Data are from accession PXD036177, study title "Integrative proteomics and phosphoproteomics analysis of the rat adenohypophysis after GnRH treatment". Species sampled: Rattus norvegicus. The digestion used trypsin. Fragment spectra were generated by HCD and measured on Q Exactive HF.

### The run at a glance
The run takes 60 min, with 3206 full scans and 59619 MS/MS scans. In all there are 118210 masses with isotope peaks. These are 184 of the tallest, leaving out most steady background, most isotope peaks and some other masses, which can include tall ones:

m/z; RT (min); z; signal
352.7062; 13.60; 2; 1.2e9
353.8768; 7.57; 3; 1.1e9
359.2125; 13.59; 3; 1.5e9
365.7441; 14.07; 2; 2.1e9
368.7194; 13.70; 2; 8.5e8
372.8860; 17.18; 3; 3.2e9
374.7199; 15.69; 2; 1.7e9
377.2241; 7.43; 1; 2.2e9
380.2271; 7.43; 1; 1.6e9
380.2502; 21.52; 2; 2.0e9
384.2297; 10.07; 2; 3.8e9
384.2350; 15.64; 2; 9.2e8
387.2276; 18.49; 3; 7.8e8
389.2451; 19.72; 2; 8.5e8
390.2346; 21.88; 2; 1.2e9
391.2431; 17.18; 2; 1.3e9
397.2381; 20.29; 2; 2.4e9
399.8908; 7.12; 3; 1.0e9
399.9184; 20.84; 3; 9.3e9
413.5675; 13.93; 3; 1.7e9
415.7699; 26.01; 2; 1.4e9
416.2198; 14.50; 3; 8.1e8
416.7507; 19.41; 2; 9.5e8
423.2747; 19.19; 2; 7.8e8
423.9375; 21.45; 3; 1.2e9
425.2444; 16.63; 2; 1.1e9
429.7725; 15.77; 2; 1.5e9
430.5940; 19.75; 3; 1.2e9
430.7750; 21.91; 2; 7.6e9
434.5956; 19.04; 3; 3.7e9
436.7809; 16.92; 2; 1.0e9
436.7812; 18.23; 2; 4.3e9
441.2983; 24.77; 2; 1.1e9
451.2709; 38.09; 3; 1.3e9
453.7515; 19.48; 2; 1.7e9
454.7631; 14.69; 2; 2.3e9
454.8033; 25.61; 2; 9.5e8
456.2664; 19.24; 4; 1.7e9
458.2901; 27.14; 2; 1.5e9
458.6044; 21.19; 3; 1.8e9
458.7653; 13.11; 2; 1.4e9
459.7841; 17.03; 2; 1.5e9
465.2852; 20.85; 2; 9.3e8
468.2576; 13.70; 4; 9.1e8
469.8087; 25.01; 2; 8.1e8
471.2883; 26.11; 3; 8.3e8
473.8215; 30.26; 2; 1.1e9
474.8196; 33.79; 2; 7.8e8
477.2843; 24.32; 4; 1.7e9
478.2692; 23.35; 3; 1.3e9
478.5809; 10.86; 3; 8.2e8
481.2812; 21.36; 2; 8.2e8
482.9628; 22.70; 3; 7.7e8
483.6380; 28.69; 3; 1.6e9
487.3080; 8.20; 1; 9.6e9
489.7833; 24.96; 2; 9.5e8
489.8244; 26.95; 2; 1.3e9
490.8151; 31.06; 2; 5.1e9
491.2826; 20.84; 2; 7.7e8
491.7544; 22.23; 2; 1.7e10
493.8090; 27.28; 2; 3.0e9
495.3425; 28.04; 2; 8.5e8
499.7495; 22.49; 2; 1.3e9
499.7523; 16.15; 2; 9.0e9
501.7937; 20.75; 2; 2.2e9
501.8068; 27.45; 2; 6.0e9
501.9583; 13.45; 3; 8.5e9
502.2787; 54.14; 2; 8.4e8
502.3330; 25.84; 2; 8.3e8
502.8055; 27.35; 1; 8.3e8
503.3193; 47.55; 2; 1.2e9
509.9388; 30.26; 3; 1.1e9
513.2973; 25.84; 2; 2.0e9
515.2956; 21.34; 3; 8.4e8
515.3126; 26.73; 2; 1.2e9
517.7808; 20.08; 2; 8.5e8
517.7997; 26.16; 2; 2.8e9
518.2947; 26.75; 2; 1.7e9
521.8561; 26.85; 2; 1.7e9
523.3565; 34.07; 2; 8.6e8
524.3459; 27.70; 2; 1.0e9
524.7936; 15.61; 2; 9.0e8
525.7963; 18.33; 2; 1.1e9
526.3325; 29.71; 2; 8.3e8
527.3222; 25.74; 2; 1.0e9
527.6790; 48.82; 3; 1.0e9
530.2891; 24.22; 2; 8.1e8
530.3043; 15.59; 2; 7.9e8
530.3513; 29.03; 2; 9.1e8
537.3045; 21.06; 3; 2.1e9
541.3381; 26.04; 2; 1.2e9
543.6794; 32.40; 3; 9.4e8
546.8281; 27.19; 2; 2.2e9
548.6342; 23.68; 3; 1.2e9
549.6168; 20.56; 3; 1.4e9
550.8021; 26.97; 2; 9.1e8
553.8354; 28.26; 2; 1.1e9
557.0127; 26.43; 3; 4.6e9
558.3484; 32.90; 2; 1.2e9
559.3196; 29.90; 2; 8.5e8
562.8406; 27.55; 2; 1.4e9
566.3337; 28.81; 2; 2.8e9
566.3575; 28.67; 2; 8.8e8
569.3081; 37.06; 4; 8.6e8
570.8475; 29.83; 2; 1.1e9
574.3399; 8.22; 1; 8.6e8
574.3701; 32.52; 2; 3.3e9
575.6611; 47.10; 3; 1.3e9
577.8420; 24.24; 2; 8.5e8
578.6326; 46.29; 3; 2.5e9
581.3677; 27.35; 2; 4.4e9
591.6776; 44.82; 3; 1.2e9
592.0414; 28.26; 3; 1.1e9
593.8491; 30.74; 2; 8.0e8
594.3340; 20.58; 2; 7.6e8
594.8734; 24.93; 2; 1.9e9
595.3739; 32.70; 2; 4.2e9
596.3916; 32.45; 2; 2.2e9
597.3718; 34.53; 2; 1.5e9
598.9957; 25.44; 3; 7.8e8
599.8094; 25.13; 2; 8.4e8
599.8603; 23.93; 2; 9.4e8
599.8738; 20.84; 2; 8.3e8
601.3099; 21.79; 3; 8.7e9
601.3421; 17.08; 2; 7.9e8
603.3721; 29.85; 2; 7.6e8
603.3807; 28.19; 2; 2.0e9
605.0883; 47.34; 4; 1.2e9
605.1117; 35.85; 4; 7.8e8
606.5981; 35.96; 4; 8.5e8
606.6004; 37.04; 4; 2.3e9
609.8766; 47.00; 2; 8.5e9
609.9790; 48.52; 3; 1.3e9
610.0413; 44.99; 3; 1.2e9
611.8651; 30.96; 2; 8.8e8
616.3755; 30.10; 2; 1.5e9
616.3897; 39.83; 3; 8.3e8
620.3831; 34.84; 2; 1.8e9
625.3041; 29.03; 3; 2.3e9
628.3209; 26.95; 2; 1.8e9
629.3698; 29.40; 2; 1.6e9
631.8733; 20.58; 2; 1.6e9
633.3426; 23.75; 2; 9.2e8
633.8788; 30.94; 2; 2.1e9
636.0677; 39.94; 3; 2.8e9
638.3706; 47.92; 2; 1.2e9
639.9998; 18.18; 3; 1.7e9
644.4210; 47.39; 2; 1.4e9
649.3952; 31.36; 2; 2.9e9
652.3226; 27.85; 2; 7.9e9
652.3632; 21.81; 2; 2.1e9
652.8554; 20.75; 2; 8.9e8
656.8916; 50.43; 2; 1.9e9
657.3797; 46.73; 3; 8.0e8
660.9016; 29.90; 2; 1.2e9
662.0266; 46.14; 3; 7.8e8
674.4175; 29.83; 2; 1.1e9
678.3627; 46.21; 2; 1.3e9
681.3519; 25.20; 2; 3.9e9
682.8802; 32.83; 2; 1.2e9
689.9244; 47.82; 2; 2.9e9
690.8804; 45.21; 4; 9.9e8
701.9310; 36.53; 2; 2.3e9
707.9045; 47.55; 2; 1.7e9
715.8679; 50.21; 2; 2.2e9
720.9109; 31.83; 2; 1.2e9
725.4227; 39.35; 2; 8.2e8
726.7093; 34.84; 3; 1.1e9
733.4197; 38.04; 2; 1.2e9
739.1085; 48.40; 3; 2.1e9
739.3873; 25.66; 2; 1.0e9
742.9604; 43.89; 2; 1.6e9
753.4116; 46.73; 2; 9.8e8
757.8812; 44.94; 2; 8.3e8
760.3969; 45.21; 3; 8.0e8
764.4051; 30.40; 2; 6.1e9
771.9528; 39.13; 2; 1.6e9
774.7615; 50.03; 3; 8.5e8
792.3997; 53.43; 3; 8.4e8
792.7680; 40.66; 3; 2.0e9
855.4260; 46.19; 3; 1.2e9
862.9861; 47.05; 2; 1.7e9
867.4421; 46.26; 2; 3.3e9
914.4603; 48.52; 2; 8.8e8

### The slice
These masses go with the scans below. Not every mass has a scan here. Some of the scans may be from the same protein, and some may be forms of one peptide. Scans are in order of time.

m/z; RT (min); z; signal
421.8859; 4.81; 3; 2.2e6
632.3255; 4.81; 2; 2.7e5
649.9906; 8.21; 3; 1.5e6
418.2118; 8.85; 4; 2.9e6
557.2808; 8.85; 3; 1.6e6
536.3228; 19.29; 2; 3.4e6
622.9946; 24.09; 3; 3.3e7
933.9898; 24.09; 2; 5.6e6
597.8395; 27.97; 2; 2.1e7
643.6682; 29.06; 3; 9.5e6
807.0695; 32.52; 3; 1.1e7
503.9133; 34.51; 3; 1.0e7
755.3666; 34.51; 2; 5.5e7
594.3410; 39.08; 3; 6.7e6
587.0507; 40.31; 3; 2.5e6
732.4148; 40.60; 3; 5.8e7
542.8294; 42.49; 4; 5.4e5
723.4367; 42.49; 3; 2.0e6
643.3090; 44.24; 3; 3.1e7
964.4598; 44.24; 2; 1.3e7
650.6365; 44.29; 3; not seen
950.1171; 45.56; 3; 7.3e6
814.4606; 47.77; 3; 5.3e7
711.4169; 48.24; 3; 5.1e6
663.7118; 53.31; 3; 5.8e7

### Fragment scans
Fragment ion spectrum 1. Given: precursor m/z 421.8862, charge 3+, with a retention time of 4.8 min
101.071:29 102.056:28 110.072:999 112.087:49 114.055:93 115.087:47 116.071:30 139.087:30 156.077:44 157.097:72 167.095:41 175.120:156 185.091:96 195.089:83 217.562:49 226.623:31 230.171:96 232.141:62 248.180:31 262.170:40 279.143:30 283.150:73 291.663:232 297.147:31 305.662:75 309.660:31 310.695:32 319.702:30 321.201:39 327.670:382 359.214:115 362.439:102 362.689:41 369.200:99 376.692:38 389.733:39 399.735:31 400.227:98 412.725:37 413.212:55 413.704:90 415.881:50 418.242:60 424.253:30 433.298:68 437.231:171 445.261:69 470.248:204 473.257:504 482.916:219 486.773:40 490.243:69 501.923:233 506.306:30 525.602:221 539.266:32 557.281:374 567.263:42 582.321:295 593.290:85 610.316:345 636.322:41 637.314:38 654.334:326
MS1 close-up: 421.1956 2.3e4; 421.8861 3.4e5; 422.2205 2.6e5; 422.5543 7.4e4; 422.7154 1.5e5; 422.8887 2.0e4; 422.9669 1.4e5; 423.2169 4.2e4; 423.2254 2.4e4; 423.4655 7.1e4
Fragment assignments:
110.072  imm. H
473.257  b2
327.670  y6^2+
557.281  y5
610.316  b3
654.334  y6
582.321  a3
470.248  y4
175.120  y1
359.214  b1
369.200  y3
185.091  internal-PS
230.171  whole tag
593.290  b3-NH3
195.089  internal-HG
305.662  b3^2+
157.097  internal-PS-CO
445.261  a2
232.141  y2
415.881  prec-H2O^3+
112.087  imm. R-NH3
636.322  y6-H2O
167.095  internal-HG-CO
539.266  y5-H2O
297.147  b3-NH3^2+
226.623  y4-H2O^2+
279.143  y5^2+
102.056  imm. E
Putative IDs:
1. [TMT6plex]-ENHPSTHGR [almost certain]
From: MIA SH3 domain ER export factor 3 (Mia3, A0ABK0LMS4)

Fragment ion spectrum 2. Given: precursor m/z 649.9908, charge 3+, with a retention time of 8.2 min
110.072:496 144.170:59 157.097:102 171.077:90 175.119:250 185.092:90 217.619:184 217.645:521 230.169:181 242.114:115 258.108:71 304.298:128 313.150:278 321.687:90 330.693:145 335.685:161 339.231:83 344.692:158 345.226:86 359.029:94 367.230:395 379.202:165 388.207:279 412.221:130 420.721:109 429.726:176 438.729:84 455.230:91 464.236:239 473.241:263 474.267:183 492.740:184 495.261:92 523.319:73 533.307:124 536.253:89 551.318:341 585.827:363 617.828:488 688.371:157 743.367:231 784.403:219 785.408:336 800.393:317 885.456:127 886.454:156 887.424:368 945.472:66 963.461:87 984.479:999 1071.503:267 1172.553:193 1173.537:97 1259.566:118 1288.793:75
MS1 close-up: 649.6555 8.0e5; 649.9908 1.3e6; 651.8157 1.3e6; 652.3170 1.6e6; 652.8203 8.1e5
Fragment assignments:
984.479  y10
110.072  imm. H
367.230  b1
887.424  y9
551.318  b3
800.393  y8
388.207  b5^2+
1071.503  y11
473.241  b7-H2O^2+
175.119  y1
743.367  y7
1172.553  y12
492.740  y10^2+
474.267  y4
230.169  whole tag
429.726  b6-H2O^2+
379.202  b5-H2O^2+
335.685  b4-H2O^2+
344.692  b4^2+
688.371  b4
533.307  b3-H2O
1259.566  y13
242.114  internal-PSG
157.097  internal-PS-CO
185.092  internal-PS
536.253  y11^2+
345.226  y3
438.729  b6^2+
339.231  a1
523.319  a3
945.472  b7-H2O
Putative IDs:
1. [TMT6plex]-HPSHSTSPSGPGDEVAR with an M+1 precursor [almost certain]
From: Arfaptin-2 (Arfip2, Q6AY65)

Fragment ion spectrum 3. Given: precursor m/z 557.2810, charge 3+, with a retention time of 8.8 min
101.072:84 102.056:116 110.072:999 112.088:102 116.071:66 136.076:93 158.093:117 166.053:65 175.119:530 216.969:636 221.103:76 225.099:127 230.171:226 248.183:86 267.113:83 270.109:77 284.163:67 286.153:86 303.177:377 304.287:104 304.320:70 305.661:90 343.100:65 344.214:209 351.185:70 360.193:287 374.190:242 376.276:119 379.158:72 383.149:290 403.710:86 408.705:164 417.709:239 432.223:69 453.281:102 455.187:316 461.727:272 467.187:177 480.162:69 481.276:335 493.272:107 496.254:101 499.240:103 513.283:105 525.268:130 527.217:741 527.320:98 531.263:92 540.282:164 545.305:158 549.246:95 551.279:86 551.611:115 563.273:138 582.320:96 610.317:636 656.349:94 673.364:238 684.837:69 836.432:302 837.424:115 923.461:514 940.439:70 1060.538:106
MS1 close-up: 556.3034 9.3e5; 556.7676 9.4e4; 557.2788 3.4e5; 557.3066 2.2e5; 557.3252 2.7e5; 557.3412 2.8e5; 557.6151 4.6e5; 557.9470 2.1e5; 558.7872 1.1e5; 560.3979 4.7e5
Fragment assignments:
110.072  imm. H
610.317  b3
175.119  y1
923.461  y7
303.177  y2
481.276  b2
836.432  y6
374.190  b4^2+
417.709  b5^2+
673.364  y5
230.171  whole tag
344.214  b1
408.705  b5-H2O^2+
545.305  y4
563.273  b7^2+
225.099  internal-HS
158.093  y1-NH3
102.056  imm. E
551.611  prec-NH3^3+
1060.538  y8
499.240  b6^2+
453.281  a2
112.088  imm. R-NH3
582.320  a3
656.349  y5-NH3
136.076  imm. Y
305.661  b3^2+
551.279  prec-H2O^3+
286.153  y2-NH3
101.072  imm. Q
432.223  y3
Putative IDs:
1. [TMT6plex]-NHEHSYQLEQR [almost certain]
From: Ankyrin repeat and IBR domain-containing protein 1 (Ankib1, D4A731)

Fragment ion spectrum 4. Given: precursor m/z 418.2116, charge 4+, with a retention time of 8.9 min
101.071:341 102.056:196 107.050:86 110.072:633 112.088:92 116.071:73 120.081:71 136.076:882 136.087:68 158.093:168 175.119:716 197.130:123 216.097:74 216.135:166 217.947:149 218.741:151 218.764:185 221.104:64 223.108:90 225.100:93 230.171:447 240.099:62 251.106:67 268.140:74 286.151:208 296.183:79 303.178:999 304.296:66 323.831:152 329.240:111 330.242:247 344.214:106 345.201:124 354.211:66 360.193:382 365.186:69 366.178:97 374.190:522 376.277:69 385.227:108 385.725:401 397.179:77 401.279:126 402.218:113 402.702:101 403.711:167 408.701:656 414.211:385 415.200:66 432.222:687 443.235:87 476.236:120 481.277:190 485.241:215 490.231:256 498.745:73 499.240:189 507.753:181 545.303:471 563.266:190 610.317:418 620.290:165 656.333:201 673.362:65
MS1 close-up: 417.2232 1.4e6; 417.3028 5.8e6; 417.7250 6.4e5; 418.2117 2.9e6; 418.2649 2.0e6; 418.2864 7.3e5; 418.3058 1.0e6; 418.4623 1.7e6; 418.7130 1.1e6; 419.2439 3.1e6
The same neutral mass as scan 3, in a different charge state and at about the same time. Shared peaks include scan 3's b4^2+, b6^2+, b7^2+, y1, y2, y3, y4 and y5.
Fragment assignments:
303.178  y2
136.076  imm. Y
175.119  y1
432.222  y3
408.701  b5-H2O^2+
110.072  imm. H
374.190  b4^2+
545.303  y4
230.171  whole tag
610.317  b3
414.211  y3-H2O
101.071  imm. Q
490.231  b6-H2O^2+
286.151  y2-NH3
656.333  y5-NH3
102.056  imm. E
481.277  b2
563.266  b7^2+
499.240  b6^2+
158.093  y1-NH3
344.214  b1
225.100  internal-HS
112.088  imm. R-NH3
223.108  internal-SY-CO
365.186  b4-H2O^2+
251.106  internal-SY
415.200  y3-NH3
673.362  y5
Putative IDs:
1. [TMT6plex]-NHEHSYQLEQR [almost certain]
From: Ankyrin repeat and IBR domain-containing protein 1 (Ankib1, D4A731)

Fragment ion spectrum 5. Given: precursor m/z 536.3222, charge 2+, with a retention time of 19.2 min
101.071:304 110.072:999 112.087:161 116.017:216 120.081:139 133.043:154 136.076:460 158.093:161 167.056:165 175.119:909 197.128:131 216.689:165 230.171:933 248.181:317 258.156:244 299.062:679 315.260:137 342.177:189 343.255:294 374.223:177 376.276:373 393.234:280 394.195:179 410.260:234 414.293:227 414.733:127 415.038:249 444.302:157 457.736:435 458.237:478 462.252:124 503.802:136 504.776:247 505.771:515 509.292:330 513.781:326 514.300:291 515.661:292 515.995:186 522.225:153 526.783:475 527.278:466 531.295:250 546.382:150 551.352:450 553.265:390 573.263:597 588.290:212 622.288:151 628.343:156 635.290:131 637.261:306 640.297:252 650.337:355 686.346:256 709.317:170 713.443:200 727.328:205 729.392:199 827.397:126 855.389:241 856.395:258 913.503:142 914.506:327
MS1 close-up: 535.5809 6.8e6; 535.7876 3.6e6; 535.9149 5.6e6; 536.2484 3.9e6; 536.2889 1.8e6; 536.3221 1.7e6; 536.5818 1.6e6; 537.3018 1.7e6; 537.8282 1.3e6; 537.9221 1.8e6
Fragment assignments:
230.171  whole tag
175.119  y1
343.255  b1
531.295  y5
713.443  b5
729.392  y7
342.177  y3-NH3
112.087  imm. R-NH3
158.093  y1-NH3
444.302  b2
628.343  y6
315.260  a1
Putative IDs:
1. [TMT6plex]-ITPTAPSR [about even]
2. [TMT6plex]-LTPTAPSR [less likely]
I/L variants: identical fragment masses.
From: KH domain-containing, RNA-binding, signal transduction-associated protein 2 (Khdrbs2, Q920F3)
Another precursor seems to contribute: [TMT6plex]-YC[Carbamidomethyl]SSQIDAEM[Oxidation]R (3+), giving b2 553.265, y5 637.261, b3 640.297, b4 727.328, b5 855.389

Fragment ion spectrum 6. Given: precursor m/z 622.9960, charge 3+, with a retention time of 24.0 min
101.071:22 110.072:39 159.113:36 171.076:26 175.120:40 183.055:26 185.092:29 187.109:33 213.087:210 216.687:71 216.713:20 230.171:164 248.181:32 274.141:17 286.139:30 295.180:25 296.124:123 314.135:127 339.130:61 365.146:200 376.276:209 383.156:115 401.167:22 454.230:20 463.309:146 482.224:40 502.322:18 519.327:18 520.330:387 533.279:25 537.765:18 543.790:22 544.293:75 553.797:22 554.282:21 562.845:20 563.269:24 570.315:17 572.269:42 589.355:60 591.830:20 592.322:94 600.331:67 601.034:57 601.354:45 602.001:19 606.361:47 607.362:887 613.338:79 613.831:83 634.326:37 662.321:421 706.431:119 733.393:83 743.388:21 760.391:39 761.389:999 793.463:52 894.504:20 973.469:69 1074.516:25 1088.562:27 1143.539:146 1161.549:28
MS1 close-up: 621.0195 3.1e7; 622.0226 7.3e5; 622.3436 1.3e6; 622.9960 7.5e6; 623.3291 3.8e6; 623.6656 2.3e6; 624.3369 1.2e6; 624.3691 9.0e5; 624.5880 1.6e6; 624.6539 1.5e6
Fragment assignments:
761.389  b5
607.362  y4
662.321  b4
520.330  y3
213.087  internal-PD
376.276  y1
230.171  whole tag
463.309  y2
1143.539  b9-H2O
314.135  internal-PDT
296.124  internal-PDT-H2O
706.431  y5
733.393  a5
973.469  b7
589.355  y4-H2O
793.463  y6
634.326  a4
159.113  internal-SV-CO
187.109  internal-SV
185.092  internal-PD-CO
1161.549  b9
295.180  y4-H2O^2+
533.279  b3
1074.516  b8
401.167  internal-PDTS
553.797  y9^2+
894.504  y7
502.322  y3-H2O
274.141  internal-SVS
Putative IDs:
1. [TMT6plex]-DSTEVPDTSVSGSK[TMT6plex] [almost certain]
From: MIA SH3 domain ER export factor 3 (Mia3, A0ABK0LMS4)

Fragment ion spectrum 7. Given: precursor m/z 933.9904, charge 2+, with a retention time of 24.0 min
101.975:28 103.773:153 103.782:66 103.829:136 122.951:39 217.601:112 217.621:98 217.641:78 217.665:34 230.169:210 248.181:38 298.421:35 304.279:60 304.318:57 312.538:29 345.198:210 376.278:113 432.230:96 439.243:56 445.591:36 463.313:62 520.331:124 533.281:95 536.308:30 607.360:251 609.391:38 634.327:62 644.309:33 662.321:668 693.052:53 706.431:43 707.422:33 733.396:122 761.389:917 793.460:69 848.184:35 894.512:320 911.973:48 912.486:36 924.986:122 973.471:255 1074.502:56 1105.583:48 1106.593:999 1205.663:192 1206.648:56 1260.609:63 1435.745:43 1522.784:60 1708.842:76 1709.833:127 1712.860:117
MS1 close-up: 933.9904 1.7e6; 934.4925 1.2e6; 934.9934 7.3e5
Same neutral mass as scan 6, at another charge and at about the same time. Shared peaks include scan 6's b7, y1, y2, y3, y4, y5, y6 and y7.
Fragment assignments:
1106.593  y9
761.389  b5
662.321  b4
894.512  y7
973.471  b7
607.360  y4
230.169  whole tag
345.198  b1
1205.663  y10
520.331  y3
733.396  a5
924.986  prec-H2O^2+
376.278  y1
432.230  b2
533.281  b3
793.460  y6
1260.609  b10
463.313  y2
634.327  a4
1522.784  y13
439.243  y7-NH3^2+
706.431  y5
1435.745  y12
644.309  b4-H2O
Putative IDs:
1. [TMT6plex]-DSTEVPDTSVSGSK[TMT6plex] [almost certain]
From: MIA SH3 domain ER export factor 3 (Mia3, A0ABK0LMS4)

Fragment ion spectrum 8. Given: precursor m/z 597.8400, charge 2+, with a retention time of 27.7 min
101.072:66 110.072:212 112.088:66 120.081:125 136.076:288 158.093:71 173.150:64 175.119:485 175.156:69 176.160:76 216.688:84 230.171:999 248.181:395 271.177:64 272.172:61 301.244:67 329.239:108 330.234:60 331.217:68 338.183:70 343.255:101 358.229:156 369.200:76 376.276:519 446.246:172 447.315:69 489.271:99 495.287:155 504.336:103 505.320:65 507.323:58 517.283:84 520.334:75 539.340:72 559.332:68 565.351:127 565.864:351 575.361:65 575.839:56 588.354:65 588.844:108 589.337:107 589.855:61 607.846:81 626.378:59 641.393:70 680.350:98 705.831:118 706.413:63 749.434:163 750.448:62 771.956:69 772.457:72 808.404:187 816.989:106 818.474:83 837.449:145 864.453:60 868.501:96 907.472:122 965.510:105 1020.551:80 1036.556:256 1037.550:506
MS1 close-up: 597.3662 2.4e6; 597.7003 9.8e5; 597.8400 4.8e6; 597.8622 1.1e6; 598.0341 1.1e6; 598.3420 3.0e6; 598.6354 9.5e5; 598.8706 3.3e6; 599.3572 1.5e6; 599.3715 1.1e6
Fragment assignments:
230.171  whole tag
175.119  y1
136.076  imm. Y
808.404  b5
446.246  b2
749.434  y6
907.472  b6
680.350  b4
517.283  b3
1020.551  b7
158.093  y1-NH3
331.217  b1
112.088  imm. R-NH3
101.072  imm. Q
271.177  y2-NH3
864.453  y7
Putative IDs:
1. [TMT6plex]-TDAYQVLR [almost certain]
From: MIA SH3 domain ER export factor 3 (Mia3, A0ABK0LMS4)

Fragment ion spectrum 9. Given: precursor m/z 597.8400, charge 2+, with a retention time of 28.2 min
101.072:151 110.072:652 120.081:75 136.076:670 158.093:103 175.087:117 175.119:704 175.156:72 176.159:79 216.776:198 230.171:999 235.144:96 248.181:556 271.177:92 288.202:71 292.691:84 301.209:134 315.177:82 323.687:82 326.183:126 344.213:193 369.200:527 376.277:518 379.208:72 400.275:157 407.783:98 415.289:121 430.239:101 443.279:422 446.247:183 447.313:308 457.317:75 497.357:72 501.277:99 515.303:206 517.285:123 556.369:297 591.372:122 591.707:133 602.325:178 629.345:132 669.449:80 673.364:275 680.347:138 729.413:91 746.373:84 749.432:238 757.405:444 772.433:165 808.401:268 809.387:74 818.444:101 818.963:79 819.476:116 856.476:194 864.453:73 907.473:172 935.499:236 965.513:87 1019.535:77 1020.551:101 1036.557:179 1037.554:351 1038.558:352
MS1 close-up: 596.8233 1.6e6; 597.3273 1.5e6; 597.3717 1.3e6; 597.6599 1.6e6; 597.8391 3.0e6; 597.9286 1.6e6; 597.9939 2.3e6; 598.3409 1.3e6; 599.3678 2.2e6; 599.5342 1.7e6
The same precursor as scan 8. The peaks in common include scan 8's b3, b4, b5, b6, b7, y1, y6 and y7.
Fragment assignments:
230.171  whole tag
175.119  y1
136.076  imm. Y
808.401  b5
749.432  y6
446.247  b2
907.473  b6
101.072  imm. Q
680.347  b4
517.285  b3
158.093  y1-NH3
1020.551  b7
271.177  y2-NH3
864.453  y7
288.202  y2
Putative IDs:
1. [TMT6plex]-TDAYQVLR [almost certain]
From: MIA SH3 domain ER export factor 3 (Mia3, A0ABK0LMS4)

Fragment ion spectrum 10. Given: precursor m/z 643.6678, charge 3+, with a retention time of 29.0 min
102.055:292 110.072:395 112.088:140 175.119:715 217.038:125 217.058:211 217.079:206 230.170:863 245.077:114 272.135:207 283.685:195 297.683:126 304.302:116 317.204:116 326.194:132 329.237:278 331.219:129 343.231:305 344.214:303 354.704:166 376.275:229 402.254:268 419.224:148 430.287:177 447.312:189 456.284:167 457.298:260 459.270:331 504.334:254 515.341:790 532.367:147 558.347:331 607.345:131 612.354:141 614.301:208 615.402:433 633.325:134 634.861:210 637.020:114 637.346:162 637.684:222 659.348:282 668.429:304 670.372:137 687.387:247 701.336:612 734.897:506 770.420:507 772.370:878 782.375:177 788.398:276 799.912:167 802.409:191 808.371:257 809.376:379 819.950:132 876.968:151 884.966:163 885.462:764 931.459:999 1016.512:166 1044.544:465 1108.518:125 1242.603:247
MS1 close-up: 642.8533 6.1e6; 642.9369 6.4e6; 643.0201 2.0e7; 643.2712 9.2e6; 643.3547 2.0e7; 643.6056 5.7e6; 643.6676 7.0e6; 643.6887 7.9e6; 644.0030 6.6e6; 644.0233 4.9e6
Fragment assignments:
931.459  b6
772.370  y7
230.170  whole tag
885.462  y8
175.119  y1
701.336  y6
1044.544  b7
110.072  imm. H
558.347  b3
102.055  imm. E
687.387  b4
1242.603  y11
614.301  y5
430.287  b2
112.088  imm. R-NH3
317.204  b1
Putative IDs:
1. [TMT6plex]-SLQEEDLLASSSHQR [almost certain]
From: MIA SH3 domain ER export factor 3 (Mia3, A0ABK0LMS4)

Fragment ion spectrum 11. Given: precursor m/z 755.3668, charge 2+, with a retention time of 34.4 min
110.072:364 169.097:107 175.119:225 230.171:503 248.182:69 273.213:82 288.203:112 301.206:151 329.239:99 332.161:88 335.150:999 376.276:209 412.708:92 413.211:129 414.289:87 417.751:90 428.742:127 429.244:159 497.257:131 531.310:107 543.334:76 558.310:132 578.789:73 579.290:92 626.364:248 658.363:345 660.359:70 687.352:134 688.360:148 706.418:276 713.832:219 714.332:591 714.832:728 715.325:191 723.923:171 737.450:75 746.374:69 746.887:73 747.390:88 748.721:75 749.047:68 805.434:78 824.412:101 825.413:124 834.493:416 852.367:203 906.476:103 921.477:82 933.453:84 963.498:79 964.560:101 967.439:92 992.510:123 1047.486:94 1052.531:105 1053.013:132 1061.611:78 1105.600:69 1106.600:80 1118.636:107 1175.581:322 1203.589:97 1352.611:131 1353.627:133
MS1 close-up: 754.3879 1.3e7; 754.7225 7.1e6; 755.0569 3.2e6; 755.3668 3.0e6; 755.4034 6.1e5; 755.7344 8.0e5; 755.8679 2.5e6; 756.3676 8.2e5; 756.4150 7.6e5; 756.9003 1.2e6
Fragment assignments:
335.150  y2
230.171  whole tag
658.363  b4
1175.581  b9
175.119  y1
852.367  y7
301.206  b1
906.476  b6
414.289  b2
273.213  a1
963.498  b7
805.434  b5
543.334  b3
Putative IDs:
1. [TMT6plex]-ALEDFTGPDC[Carbamidomethyl]R [almost certain]
From: MIA SH3 domain ER export factor 3 (Mia3, A0ABK0LMS4)

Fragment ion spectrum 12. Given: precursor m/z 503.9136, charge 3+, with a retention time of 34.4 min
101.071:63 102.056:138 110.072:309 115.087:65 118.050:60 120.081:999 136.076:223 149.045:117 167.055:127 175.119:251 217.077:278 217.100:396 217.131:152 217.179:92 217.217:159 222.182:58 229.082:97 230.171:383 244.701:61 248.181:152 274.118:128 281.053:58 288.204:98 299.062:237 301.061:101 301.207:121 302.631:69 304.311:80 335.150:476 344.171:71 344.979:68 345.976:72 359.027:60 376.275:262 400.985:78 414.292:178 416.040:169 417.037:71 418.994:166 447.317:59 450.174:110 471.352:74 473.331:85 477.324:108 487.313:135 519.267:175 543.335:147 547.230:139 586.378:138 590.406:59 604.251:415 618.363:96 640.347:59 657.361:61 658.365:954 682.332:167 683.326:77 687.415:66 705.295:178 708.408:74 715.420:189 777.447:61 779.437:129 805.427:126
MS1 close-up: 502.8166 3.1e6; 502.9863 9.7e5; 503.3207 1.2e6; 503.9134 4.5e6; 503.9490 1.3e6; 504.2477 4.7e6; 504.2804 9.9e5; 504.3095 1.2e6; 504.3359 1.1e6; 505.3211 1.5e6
Same neutral mass as scan 11, in a different charge state and at about the same time. Recurring here: scan 11's b1, b2, b3, b4, b5, y1 and y2.
Fragment assignments:
120.081  imm. F
658.365  b4
335.150  y2
604.251  y5
230.171  whole tag
217.077  y3-NH3^2+
175.119  y1
705.295  y6
414.292  b2
543.335  b3
547.230  y4
102.056  imm. E
274.118  y4^2+
805.427  b5
301.207  b1
450.174  y3
302.631  y5^2+
640.347  b4-H2O
Putative IDs:
1. [TMT6plex]-ALEDFTGPDC[Carbamidomethyl]R [almost certain]
From: MIA SH3 domain ER export factor 3 (Mia3, A0ABK0LMS4)

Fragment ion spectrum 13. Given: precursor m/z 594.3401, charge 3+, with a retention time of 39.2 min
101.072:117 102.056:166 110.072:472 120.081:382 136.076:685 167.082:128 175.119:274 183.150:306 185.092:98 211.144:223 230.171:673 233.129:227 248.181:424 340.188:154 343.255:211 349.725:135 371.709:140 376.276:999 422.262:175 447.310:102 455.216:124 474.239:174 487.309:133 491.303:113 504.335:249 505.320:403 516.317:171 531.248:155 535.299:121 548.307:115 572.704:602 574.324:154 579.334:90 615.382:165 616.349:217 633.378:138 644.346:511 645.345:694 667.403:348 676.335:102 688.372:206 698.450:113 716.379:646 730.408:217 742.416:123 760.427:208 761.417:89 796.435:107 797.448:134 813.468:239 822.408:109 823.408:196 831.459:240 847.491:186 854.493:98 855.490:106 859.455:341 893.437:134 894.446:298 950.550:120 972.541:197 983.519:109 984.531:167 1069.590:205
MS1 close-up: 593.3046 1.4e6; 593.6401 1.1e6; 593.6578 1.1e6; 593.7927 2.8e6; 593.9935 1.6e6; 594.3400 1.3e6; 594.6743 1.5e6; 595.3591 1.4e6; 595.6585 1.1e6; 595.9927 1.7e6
Fragment assignments:
376.276  y1
136.076  imm. Y
230.171  whole tag
667.403  y3
504.335  y2
831.459  b6
343.255  b1
760.427  b5
574.324  b3
487.309  y2-NH3
742.416  b5-H2O
950.550  y6
101.072  imm. Q
Putative IDs:
1. [TMT6plex]-IAC[Carbamidomethyl]VSAPSVYQK[TMT6plex] [almost certain]
From: EEF1A lysine methyltransferase 1 (RGD1306762_predicted, A6KHC3)

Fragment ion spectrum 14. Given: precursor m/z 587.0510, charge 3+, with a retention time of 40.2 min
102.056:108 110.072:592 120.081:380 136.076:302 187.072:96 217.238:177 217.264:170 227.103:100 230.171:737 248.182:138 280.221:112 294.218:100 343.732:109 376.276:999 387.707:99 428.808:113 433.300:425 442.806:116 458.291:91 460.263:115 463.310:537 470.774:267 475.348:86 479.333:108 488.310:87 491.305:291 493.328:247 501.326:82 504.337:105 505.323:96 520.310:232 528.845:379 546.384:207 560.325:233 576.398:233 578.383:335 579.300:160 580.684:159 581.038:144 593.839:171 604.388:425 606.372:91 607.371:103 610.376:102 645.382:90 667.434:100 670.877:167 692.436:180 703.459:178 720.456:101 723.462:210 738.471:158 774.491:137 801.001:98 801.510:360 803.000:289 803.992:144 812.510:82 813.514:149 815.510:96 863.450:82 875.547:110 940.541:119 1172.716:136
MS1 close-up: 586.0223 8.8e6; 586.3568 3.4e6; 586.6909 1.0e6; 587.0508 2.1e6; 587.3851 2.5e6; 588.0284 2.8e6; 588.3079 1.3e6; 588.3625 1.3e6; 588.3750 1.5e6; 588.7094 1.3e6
Fragment assignments:
376.276  y1
230.171  whole tag
604.388  y3
528.845  b6^2+
578.383  b7^2+
491.305  y2
493.328  b5^2+
692.436  b9^2+
703.459  y4
581.038  prec-H2O^3+
774.491  y5
1172.716  y9
442.806  b4^2+
875.547  y6
294.218  b1^2+
Putative IDs:
1. [TMT6plex]-K[TMT6plex]PSLTAVIDK[TMT6plex] [almost certain]
From: Mediator of RNA polymerase II transcription subunit 1 (Med1, D3ZRN2)

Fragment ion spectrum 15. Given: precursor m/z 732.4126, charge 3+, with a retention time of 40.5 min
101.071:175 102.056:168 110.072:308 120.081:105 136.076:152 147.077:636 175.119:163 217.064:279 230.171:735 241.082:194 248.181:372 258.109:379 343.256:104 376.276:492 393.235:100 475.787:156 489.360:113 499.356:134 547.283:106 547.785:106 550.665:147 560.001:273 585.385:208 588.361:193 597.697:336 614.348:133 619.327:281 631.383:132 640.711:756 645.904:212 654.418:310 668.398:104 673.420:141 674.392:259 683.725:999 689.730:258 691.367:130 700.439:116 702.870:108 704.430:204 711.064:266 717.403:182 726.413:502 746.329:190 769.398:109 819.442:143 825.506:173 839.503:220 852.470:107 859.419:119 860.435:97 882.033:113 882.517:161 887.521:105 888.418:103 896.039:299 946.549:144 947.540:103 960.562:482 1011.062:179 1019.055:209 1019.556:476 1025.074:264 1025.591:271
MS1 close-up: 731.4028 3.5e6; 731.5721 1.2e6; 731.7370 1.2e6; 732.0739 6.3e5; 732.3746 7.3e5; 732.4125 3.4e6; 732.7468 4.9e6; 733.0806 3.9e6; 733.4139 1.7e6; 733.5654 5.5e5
Fragment assignments:
230.171  whole tag
147.077  y1
726.413  prec-H2O^3+
960.562  b13^2+
258.109  y2-H2O
654.418  b8^2+
896.039  b12^2+
1025.074  b14^2+
839.503  b11^2+
645.904  b8-NH3^2+
101.071  imm. Q
102.056  imm. E
475.787  b7^2+
499.356  b2
887.521  b12-NH3^2+
343.256  b1
888.418  y7
Putative IDs:
1. [TMT6plex]-LRPPGAEK[TMT6plex]PSWLEEQ [almost certain]
From: Arfaptin-2 (Arfip2, Q6AY65)

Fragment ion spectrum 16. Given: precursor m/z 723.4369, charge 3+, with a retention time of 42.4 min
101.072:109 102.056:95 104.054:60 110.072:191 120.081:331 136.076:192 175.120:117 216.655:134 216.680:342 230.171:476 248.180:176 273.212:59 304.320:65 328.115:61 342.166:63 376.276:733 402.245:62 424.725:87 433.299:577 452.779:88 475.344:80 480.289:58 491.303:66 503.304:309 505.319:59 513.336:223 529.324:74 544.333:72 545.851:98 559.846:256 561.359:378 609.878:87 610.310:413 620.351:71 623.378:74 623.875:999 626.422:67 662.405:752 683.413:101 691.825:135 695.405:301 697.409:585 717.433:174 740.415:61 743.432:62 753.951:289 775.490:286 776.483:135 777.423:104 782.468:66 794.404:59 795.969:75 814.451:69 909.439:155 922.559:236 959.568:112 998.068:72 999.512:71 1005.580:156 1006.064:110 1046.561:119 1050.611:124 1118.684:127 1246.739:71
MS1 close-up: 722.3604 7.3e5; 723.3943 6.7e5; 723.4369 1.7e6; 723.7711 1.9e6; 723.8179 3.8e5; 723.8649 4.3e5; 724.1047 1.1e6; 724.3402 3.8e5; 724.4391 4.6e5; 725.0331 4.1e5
Fragment assignments:
623.875  b7^2+
662.405  y4
376.276  y1
697.409  b8^2+
433.299  y2
230.171  whole tag
561.359  y3
120.081  imm. F
503.304  b5^2+
753.951  b9^2+
775.490  y5
559.846  b6^2+
922.559  y6
717.433  prec-H2O^3+
1118.684  b6
1050.611  y7
101.072  imm. Q
102.056  imm. E
452.779  b4^2+
795.969  b10-NH3^2+
544.333  y3-NH3
1246.739  b7
Putative IDs:
1. [TMT6plex]-K[TMT6plex]TSETIQFLTQGK[TMT6plex] [almost certain]
From: EEF1A lysine methyltransferase 1 (RGD1306762_predicted, A6KHC3)

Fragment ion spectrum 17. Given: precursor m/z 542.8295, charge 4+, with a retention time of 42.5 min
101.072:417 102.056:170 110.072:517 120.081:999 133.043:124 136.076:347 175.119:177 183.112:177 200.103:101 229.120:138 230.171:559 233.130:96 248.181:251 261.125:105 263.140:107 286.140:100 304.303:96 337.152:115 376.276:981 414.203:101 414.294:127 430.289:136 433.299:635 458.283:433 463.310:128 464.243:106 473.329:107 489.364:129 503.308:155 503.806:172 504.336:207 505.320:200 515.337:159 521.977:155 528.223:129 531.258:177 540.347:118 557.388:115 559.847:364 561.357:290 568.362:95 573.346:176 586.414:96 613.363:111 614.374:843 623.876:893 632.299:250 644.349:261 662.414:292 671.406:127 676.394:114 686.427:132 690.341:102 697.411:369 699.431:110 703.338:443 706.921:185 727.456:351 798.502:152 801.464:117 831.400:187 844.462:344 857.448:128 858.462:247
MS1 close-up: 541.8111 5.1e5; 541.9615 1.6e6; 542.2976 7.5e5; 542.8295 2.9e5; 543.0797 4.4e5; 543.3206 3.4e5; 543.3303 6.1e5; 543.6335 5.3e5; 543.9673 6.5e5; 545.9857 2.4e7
Same neutral mass as scan 16, at another charge and at about the same time. The peaks in common include that scan's b5^2+, b6^2+, b7^2+, b8^2+, y1, y2 and y3.
Fragment assignments:
120.081  imm. F
376.276  y1
623.876  b7^2+
433.299  y2
230.171  whole tag
101.072  imm. Q
697.411  b8^2+
559.847  b6^2+
561.357  y3
573.346  y8-H2O^2+
503.806  b5^2+ iso1
102.056  imm. E
503.308  b5^2+
Putative IDs:
1. [TMT6plex]-K[TMT6plex]TSETIQFLTQGK[TMT6plex] [almost certain]
From: EEF1A lysine methyltransferase 1 (RGD1306762_predicted, A6KHC3)

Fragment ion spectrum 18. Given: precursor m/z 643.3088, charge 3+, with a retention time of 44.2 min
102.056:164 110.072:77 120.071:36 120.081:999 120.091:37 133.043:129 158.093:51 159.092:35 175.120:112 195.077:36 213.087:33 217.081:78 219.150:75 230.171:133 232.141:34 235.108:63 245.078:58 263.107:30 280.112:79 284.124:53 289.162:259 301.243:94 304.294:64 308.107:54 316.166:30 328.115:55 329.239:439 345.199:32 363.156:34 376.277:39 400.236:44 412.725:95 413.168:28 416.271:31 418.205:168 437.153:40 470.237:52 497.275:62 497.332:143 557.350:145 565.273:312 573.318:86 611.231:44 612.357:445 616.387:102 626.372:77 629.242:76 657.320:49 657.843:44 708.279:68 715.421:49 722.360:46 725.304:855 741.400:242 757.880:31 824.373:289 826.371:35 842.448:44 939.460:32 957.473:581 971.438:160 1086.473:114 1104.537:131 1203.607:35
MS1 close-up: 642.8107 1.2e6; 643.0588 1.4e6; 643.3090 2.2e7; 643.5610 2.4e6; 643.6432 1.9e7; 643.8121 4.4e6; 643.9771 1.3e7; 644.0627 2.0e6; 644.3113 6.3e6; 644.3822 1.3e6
Fragment assignments:
120.081  imm. F
725.304  y6
957.473  b7
612.357  b4
329.239  b1
565.273  y5
824.373  y7
289.162  y3
741.400  b5
418.205  y4
102.056  imm. E
971.438  y8
497.332  b3
230.171  whole tag
1104.537  b8
133.043  imm. C(cam)
1086.473  y9
175.120  y1
301.243  a1
280.112  internal-C[Carbamidomethyl]F-CO
217.081  internal-TD
629.242  internal-PADETD
708.279  y6-NH3
245.078  internal-DE
308.107  internal-C[Carbamidomethyl]F
284.124  internal-PAD
158.093  y1-NH3
842.448  b6
437.153  internal-C[Carbamidomethyl]FE
1203.607  b9
232.141  y2
363.156  y6^2+
939.460  b7-H2O
413.168  internal-PADE
Putative IDs:
1. [TMT6plex]-VPADETDFVC[Carbamidomethyl]FEGGR [almost certain]
From: MIA SH3 domain ER export factor 3 (Mia3, A0ABK0LMS4)

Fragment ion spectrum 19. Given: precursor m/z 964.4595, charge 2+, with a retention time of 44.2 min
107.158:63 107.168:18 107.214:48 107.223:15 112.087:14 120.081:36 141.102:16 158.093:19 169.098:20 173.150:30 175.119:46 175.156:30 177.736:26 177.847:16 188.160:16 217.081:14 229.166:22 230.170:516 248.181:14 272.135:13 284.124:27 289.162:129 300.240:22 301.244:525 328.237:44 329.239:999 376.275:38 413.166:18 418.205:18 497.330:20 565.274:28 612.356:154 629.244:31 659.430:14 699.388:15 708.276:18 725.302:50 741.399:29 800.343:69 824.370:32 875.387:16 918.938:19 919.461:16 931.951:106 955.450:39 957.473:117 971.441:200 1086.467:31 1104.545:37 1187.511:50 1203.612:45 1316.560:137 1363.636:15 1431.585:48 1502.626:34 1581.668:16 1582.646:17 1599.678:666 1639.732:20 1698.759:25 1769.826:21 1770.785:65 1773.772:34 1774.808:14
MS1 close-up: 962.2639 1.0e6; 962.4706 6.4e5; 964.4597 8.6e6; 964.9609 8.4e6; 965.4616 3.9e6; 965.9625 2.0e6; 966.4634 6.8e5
The same neutral mass as scan 18, at another charge and at about the same time. Recurring here: that scan's y1, y3, y4, y5, y6, y7, y8 and y9.
Fragment assignments:
329.239  b1
1599.678  y14
301.244  a1
230.170  whole tag
971.441  y8
612.356  b4
1316.560  y11
289.162  y3
957.473  b7
800.343  y14^2+
1187.511  y10
725.302  y6
1431.585  y12
175.119  y1
1203.612  b9
955.450  prec-H2O^2+
1104.545  b8
120.081  imm. F
1502.626  y13
824.370  y7
1086.467  y9
629.244  internal-PADETD
741.399  b5
565.274  y5
284.124  internal-PAD
169.098  internal-PA
497.330  b3
158.093  y1-NH3
413.166  internal-PADE
708.276  y6-NH3
418.205  y4
1582.646  y14-NH3
1581.668  y14-H2O
141.102  internal-PA-CO
1363.636  b10
112.087  imm. R-NH3
217.081  internal-TD
272.135  y3-NH3
Putative IDs:
1. [TMT6plex]-VPADETDFVC[Carbamidomethyl]FEGGR [almost certain]
From: MIA SH3 domain ER export factor 3 (Mia3, A0ABK0LMS4)

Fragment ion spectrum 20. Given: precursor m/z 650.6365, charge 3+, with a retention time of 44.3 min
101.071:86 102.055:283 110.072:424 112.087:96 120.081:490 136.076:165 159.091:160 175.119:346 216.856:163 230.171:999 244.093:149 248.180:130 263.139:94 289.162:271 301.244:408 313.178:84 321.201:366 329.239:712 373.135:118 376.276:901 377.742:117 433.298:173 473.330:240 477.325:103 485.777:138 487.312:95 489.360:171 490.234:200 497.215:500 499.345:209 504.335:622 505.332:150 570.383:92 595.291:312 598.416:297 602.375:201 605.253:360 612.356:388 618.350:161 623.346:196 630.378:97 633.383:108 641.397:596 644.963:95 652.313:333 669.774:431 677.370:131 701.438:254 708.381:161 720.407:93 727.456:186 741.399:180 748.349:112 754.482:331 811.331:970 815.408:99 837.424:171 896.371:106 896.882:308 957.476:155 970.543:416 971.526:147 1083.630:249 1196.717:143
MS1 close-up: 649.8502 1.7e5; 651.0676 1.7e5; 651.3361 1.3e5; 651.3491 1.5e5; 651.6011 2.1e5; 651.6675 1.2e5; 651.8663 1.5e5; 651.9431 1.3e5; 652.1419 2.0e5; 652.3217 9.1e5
Fragment assignments:
230.171  whole tag
811.331  y14^2+
329.239  b1
497.215  y8^2+
120.081  imm. F
669.774  y11^2+
301.244  a1
612.356  b4
605.253  y10^2+
175.119  y1
102.055  imm. E
289.162  y3
741.399  b5
957.476  b7
112.087  imm. R-NH3
644.963  prec-NH3^3+
Putative IDs:
1. [TMT6plex]-VPADETDFVC[Carbamidomethyl]FEGGR + a sodium ion in place of a proton (+21.982 Da) (site open) [about even]
From: MIA SH3 domain ER export factor 3 (Mia3, A0ABK0LMS4), if the peptide is right

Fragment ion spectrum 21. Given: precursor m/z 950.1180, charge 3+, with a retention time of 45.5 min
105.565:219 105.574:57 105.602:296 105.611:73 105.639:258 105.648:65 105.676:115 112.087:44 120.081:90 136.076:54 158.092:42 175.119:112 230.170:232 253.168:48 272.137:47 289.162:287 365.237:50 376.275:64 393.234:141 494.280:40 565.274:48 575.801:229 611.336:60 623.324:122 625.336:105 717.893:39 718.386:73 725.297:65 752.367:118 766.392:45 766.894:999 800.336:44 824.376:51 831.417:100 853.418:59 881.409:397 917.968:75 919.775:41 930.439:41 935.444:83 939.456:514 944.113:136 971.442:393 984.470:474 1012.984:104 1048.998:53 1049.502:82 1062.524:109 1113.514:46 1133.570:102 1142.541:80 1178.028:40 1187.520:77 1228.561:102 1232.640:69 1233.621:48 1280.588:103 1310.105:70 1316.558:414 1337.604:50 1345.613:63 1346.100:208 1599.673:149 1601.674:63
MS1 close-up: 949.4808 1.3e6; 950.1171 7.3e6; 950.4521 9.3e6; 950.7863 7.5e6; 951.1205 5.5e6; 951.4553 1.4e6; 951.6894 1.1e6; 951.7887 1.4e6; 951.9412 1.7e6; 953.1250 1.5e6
Against scan 18, this peptide measures about 920.43 Da heavier. Recurring here: scan 18's y1, y3, y5, y6, y7 and y8.
Fragment assignments:
766.894  b11^2+
939.456  b14^2+
984.470  y17^2+
1316.558  y11
881.409  b5
971.442  y8
289.162  y3
230.170  whole tag
575.801  b7^2+
1599.673  y14
393.234  b1
944.113  prec-H2O^3+
623.324  b3
752.367  b4
175.119  y1
1062.524  b16^2+
625.336  b8^2+
1012.984  b15^2+
1280.588  b19^2+
1228.561  y21^2+
1133.570  b7-NH3
831.417  b12^2+
120.081  imm. F
1049.502  y18^2+ iso1
1142.541  b17^2+
1187.520  y10
1232.640  b8-NH3
725.297  y6
853.418  a5
136.076  imm. Y
1048.998  y18^2+
824.376  y7
365.237  a1
1337.604  b21^2+
565.274  y5
272.137  y3-NH3
1113.514  y19^2+
800.336  y14^2+
112.087  imm. R-NH3
158.092  y1-NH3
930.439  b14-H2O^2+
1178.028  y20^2+
494.280  b2
Putative IDs:
1. [TMT6plex]-YTEEELRVPADETDFVC[Carbamidomethyl]FEGGR [almost certain]
From: MIA SH3 domain ER export factor 3 (Mia3, A0ABK0LMS4)

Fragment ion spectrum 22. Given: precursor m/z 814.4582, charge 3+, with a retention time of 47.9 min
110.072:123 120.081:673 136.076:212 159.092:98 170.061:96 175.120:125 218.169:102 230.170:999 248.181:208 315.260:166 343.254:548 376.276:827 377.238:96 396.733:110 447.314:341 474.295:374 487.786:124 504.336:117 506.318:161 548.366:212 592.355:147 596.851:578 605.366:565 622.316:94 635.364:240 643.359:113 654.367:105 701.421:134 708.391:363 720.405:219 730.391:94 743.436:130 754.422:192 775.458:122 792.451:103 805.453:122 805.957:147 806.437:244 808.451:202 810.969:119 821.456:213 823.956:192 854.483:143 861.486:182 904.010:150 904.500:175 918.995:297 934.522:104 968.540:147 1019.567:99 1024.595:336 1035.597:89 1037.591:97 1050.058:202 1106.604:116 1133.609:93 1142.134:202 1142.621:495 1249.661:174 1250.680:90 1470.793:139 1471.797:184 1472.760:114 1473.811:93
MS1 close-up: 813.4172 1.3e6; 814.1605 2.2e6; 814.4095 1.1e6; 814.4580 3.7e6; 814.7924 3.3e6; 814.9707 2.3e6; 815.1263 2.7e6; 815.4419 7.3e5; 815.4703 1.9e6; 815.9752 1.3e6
Fragment assignments:
230.170  whole tag
376.276  y1
596.851  y7^2+
343.254  b1
447.314  y2
918.995  b11^2+
635.364  b3
720.405  y5
821.456  b4
136.076  imm. Y
1050.058  y14^2+
808.451  prec-H2O^3+
754.422  y10^2+
861.486  b10^2+
1249.661  b8
315.260  a1
506.318  b2
904.010  y12^2+
968.540  y13^2+
810.969  y11^2+
504.336  y3
654.367  y8^2+
934.522  b5
159.092  imm. W
Putative IDs:
1. [TMT6plex]-LYEWISIDK[TMT6plex]DDTGAK[TMT6plex] [almost certain]
From: Phosphatidylinositol 3,4,5-trisphosphate 5-phosphatase 2 (Inppl1, Q9WVR3)

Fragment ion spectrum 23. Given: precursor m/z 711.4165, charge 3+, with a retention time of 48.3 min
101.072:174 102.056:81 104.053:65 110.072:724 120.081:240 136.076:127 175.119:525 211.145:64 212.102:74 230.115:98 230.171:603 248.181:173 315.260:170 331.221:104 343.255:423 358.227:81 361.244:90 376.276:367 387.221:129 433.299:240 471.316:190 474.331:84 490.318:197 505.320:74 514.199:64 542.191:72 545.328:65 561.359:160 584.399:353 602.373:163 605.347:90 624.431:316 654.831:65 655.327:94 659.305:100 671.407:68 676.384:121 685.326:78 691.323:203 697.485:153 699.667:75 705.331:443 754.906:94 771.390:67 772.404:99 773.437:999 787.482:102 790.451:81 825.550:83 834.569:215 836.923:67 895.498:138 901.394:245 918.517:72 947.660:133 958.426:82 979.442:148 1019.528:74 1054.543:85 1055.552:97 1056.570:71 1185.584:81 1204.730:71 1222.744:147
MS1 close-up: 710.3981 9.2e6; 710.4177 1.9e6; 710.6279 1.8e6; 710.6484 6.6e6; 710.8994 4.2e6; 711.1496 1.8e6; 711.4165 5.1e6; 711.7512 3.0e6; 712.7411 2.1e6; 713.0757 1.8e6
Fragment assignments:
773.437  y5
110.072  imm. H
230.171  whole tag
343.255  b1
376.276  y1
624.431  b4
834.569  b6
490.318  y2
315.260  a1
1222.744  b10
895.498  y15^2+
947.660  b7
387.221  y5^2+
676.384  y4
1055.552  y8 iso1
754.906  y12^2+
605.347  y3
1054.543  y8
1185.584  y9
1204.730  b10-H2O
671.407  b11-H2O^2+
104.053  imm. M
211.145  internal-PI
Putative IDs:
1. [TMT6plex]-LPIAPLIMGSHPADNK[TMT6plex] [almost certain]
From: Mediator of RNA polymerase II transcription subunit 1 (Med1, D3ZRN2)

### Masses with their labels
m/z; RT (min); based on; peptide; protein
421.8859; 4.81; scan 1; [TMT6plex]-ENHPSTHGR; Mia3
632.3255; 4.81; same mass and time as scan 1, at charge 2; [TMT6plex]-ENHPSTHGR; Mia3
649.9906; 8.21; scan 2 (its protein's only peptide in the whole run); [TMT6plex]-HPSHSTSPSGPGDEVAR with an M+1 precursor; Arfip2 (rests on one peptide)
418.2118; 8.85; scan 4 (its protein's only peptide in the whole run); [TMT6plex]-NHEHSYQLEQR; Ankib1 (rests on one peptide)
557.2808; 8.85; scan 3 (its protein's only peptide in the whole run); [TMT6plex]-NHEHSYQLEQR; Ankib1 (rests on one peptide)
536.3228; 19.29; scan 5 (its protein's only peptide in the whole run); [TMT6plex]-ITPTAPSR (I or L uncertain); Khdrbs2 (rests on one peptide)
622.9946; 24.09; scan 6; [TMT6plex]-DSTEVPDTSVSGSK[TMT6plex]; Mia3
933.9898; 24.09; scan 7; [TMT6plex]-DSTEVPDTSVSGSK[TMT6plex]; Mia3
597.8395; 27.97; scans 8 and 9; [TMT6plex]-TDAYQVLR; Mia3
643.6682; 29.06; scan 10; [TMT6plex]-SLQEEDLLASSSHQR; Mia3
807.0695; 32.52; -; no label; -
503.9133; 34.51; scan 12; [TMT6plex]-ALEDFTGPDC[Carbamidomethyl]R; Mia3
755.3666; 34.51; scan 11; [TMT6plex]-ALEDFTGPDC[Carbamidomethyl]R; Mia3
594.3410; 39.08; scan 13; [TMT6plex]-IAC[Carbamidomethyl]VSAPSVYQK[TMT6plex]; EEF1A lysine methyltransferase 1 (A6KHC3)
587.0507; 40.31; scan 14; [TMT6plex]-K[TMT6plex]PSLTAVIDK[TMT6plex]; Med1
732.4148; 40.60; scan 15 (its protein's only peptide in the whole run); [TMT6plex]-LRPPGAEK[TMT6plex]PSWLEEQ; Arfip2 (rests on one peptide)
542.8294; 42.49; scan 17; [TMT6plex]-K[TMT6plex]TSETIQFLTQGK[TMT6plex]; EEF1A lysine methyltransferase 1 (A6KHC3)
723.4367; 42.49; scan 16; [TMT6plex]-K[TMT6plex]TSETIQFLTQGK[TMT6plex]; EEF1A lysine methyltransferase 1 (A6KHC3)
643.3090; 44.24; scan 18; [TMT6plex]-VPADETDFVC[Carbamidomethyl]FEGGR; Mia3
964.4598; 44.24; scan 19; [TMT6plex]-VPADETDFVC[Carbamidomethyl]FEGGR; Mia3
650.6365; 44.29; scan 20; [TMT6plex]-VPADETDFVC[Carbamidomethyl]FEGGR and a sodium ion in place of a proton (+21.982 Da), position not fixed by the fragments (only a guess); Mia3, if the peptide is right
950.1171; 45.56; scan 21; [TMT6plex]-YTEEELRVPADETDFVC[Carbamidomethyl]FEGGR; Mia3
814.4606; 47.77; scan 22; [TMT6plex]-LYEWISIDK[TMT6plex]DDTGAK[TMT6plex]; Inppl1
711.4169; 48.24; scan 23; [TMT6plex]-LPIAPLIMGSHPADNK[TMT6plex]; Med1
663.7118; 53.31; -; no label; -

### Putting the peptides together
- Scans 1, 6, 7, 8, 9, 10, 11, 12, 18, 19 and 21: 7 peptides of MIA SH3 domain ER export factor 3 (Mia3, A0ABK0LMS4). These scans cover residues 52-62, 108-129, 259-266, 402-416, 580-593 and 731-739 of its 1968 residues. Scan 20 may belong here too.
- Scans 2 and 15: 2 peptides of Arfaptin-2 (Arfip2, Q6AY65). These scans cover residues 70-86 and 327-341 of its 341 residues.
- Scans 13, 16 and 17: 2 peptides of EEF1A lysine methyltransferase 1 (RGD1306762_predicted, A6KHC3). These scans cover residues 107-118 and 182-194 of its 244 residues.
- Scans 14 and 23: 2 peptides of Mediator of RNA polymerase II transcription subunit 1 (Med1, D3ZRN2). These scans cover residues 269-284 and 1302-1311 of its 1583 residues.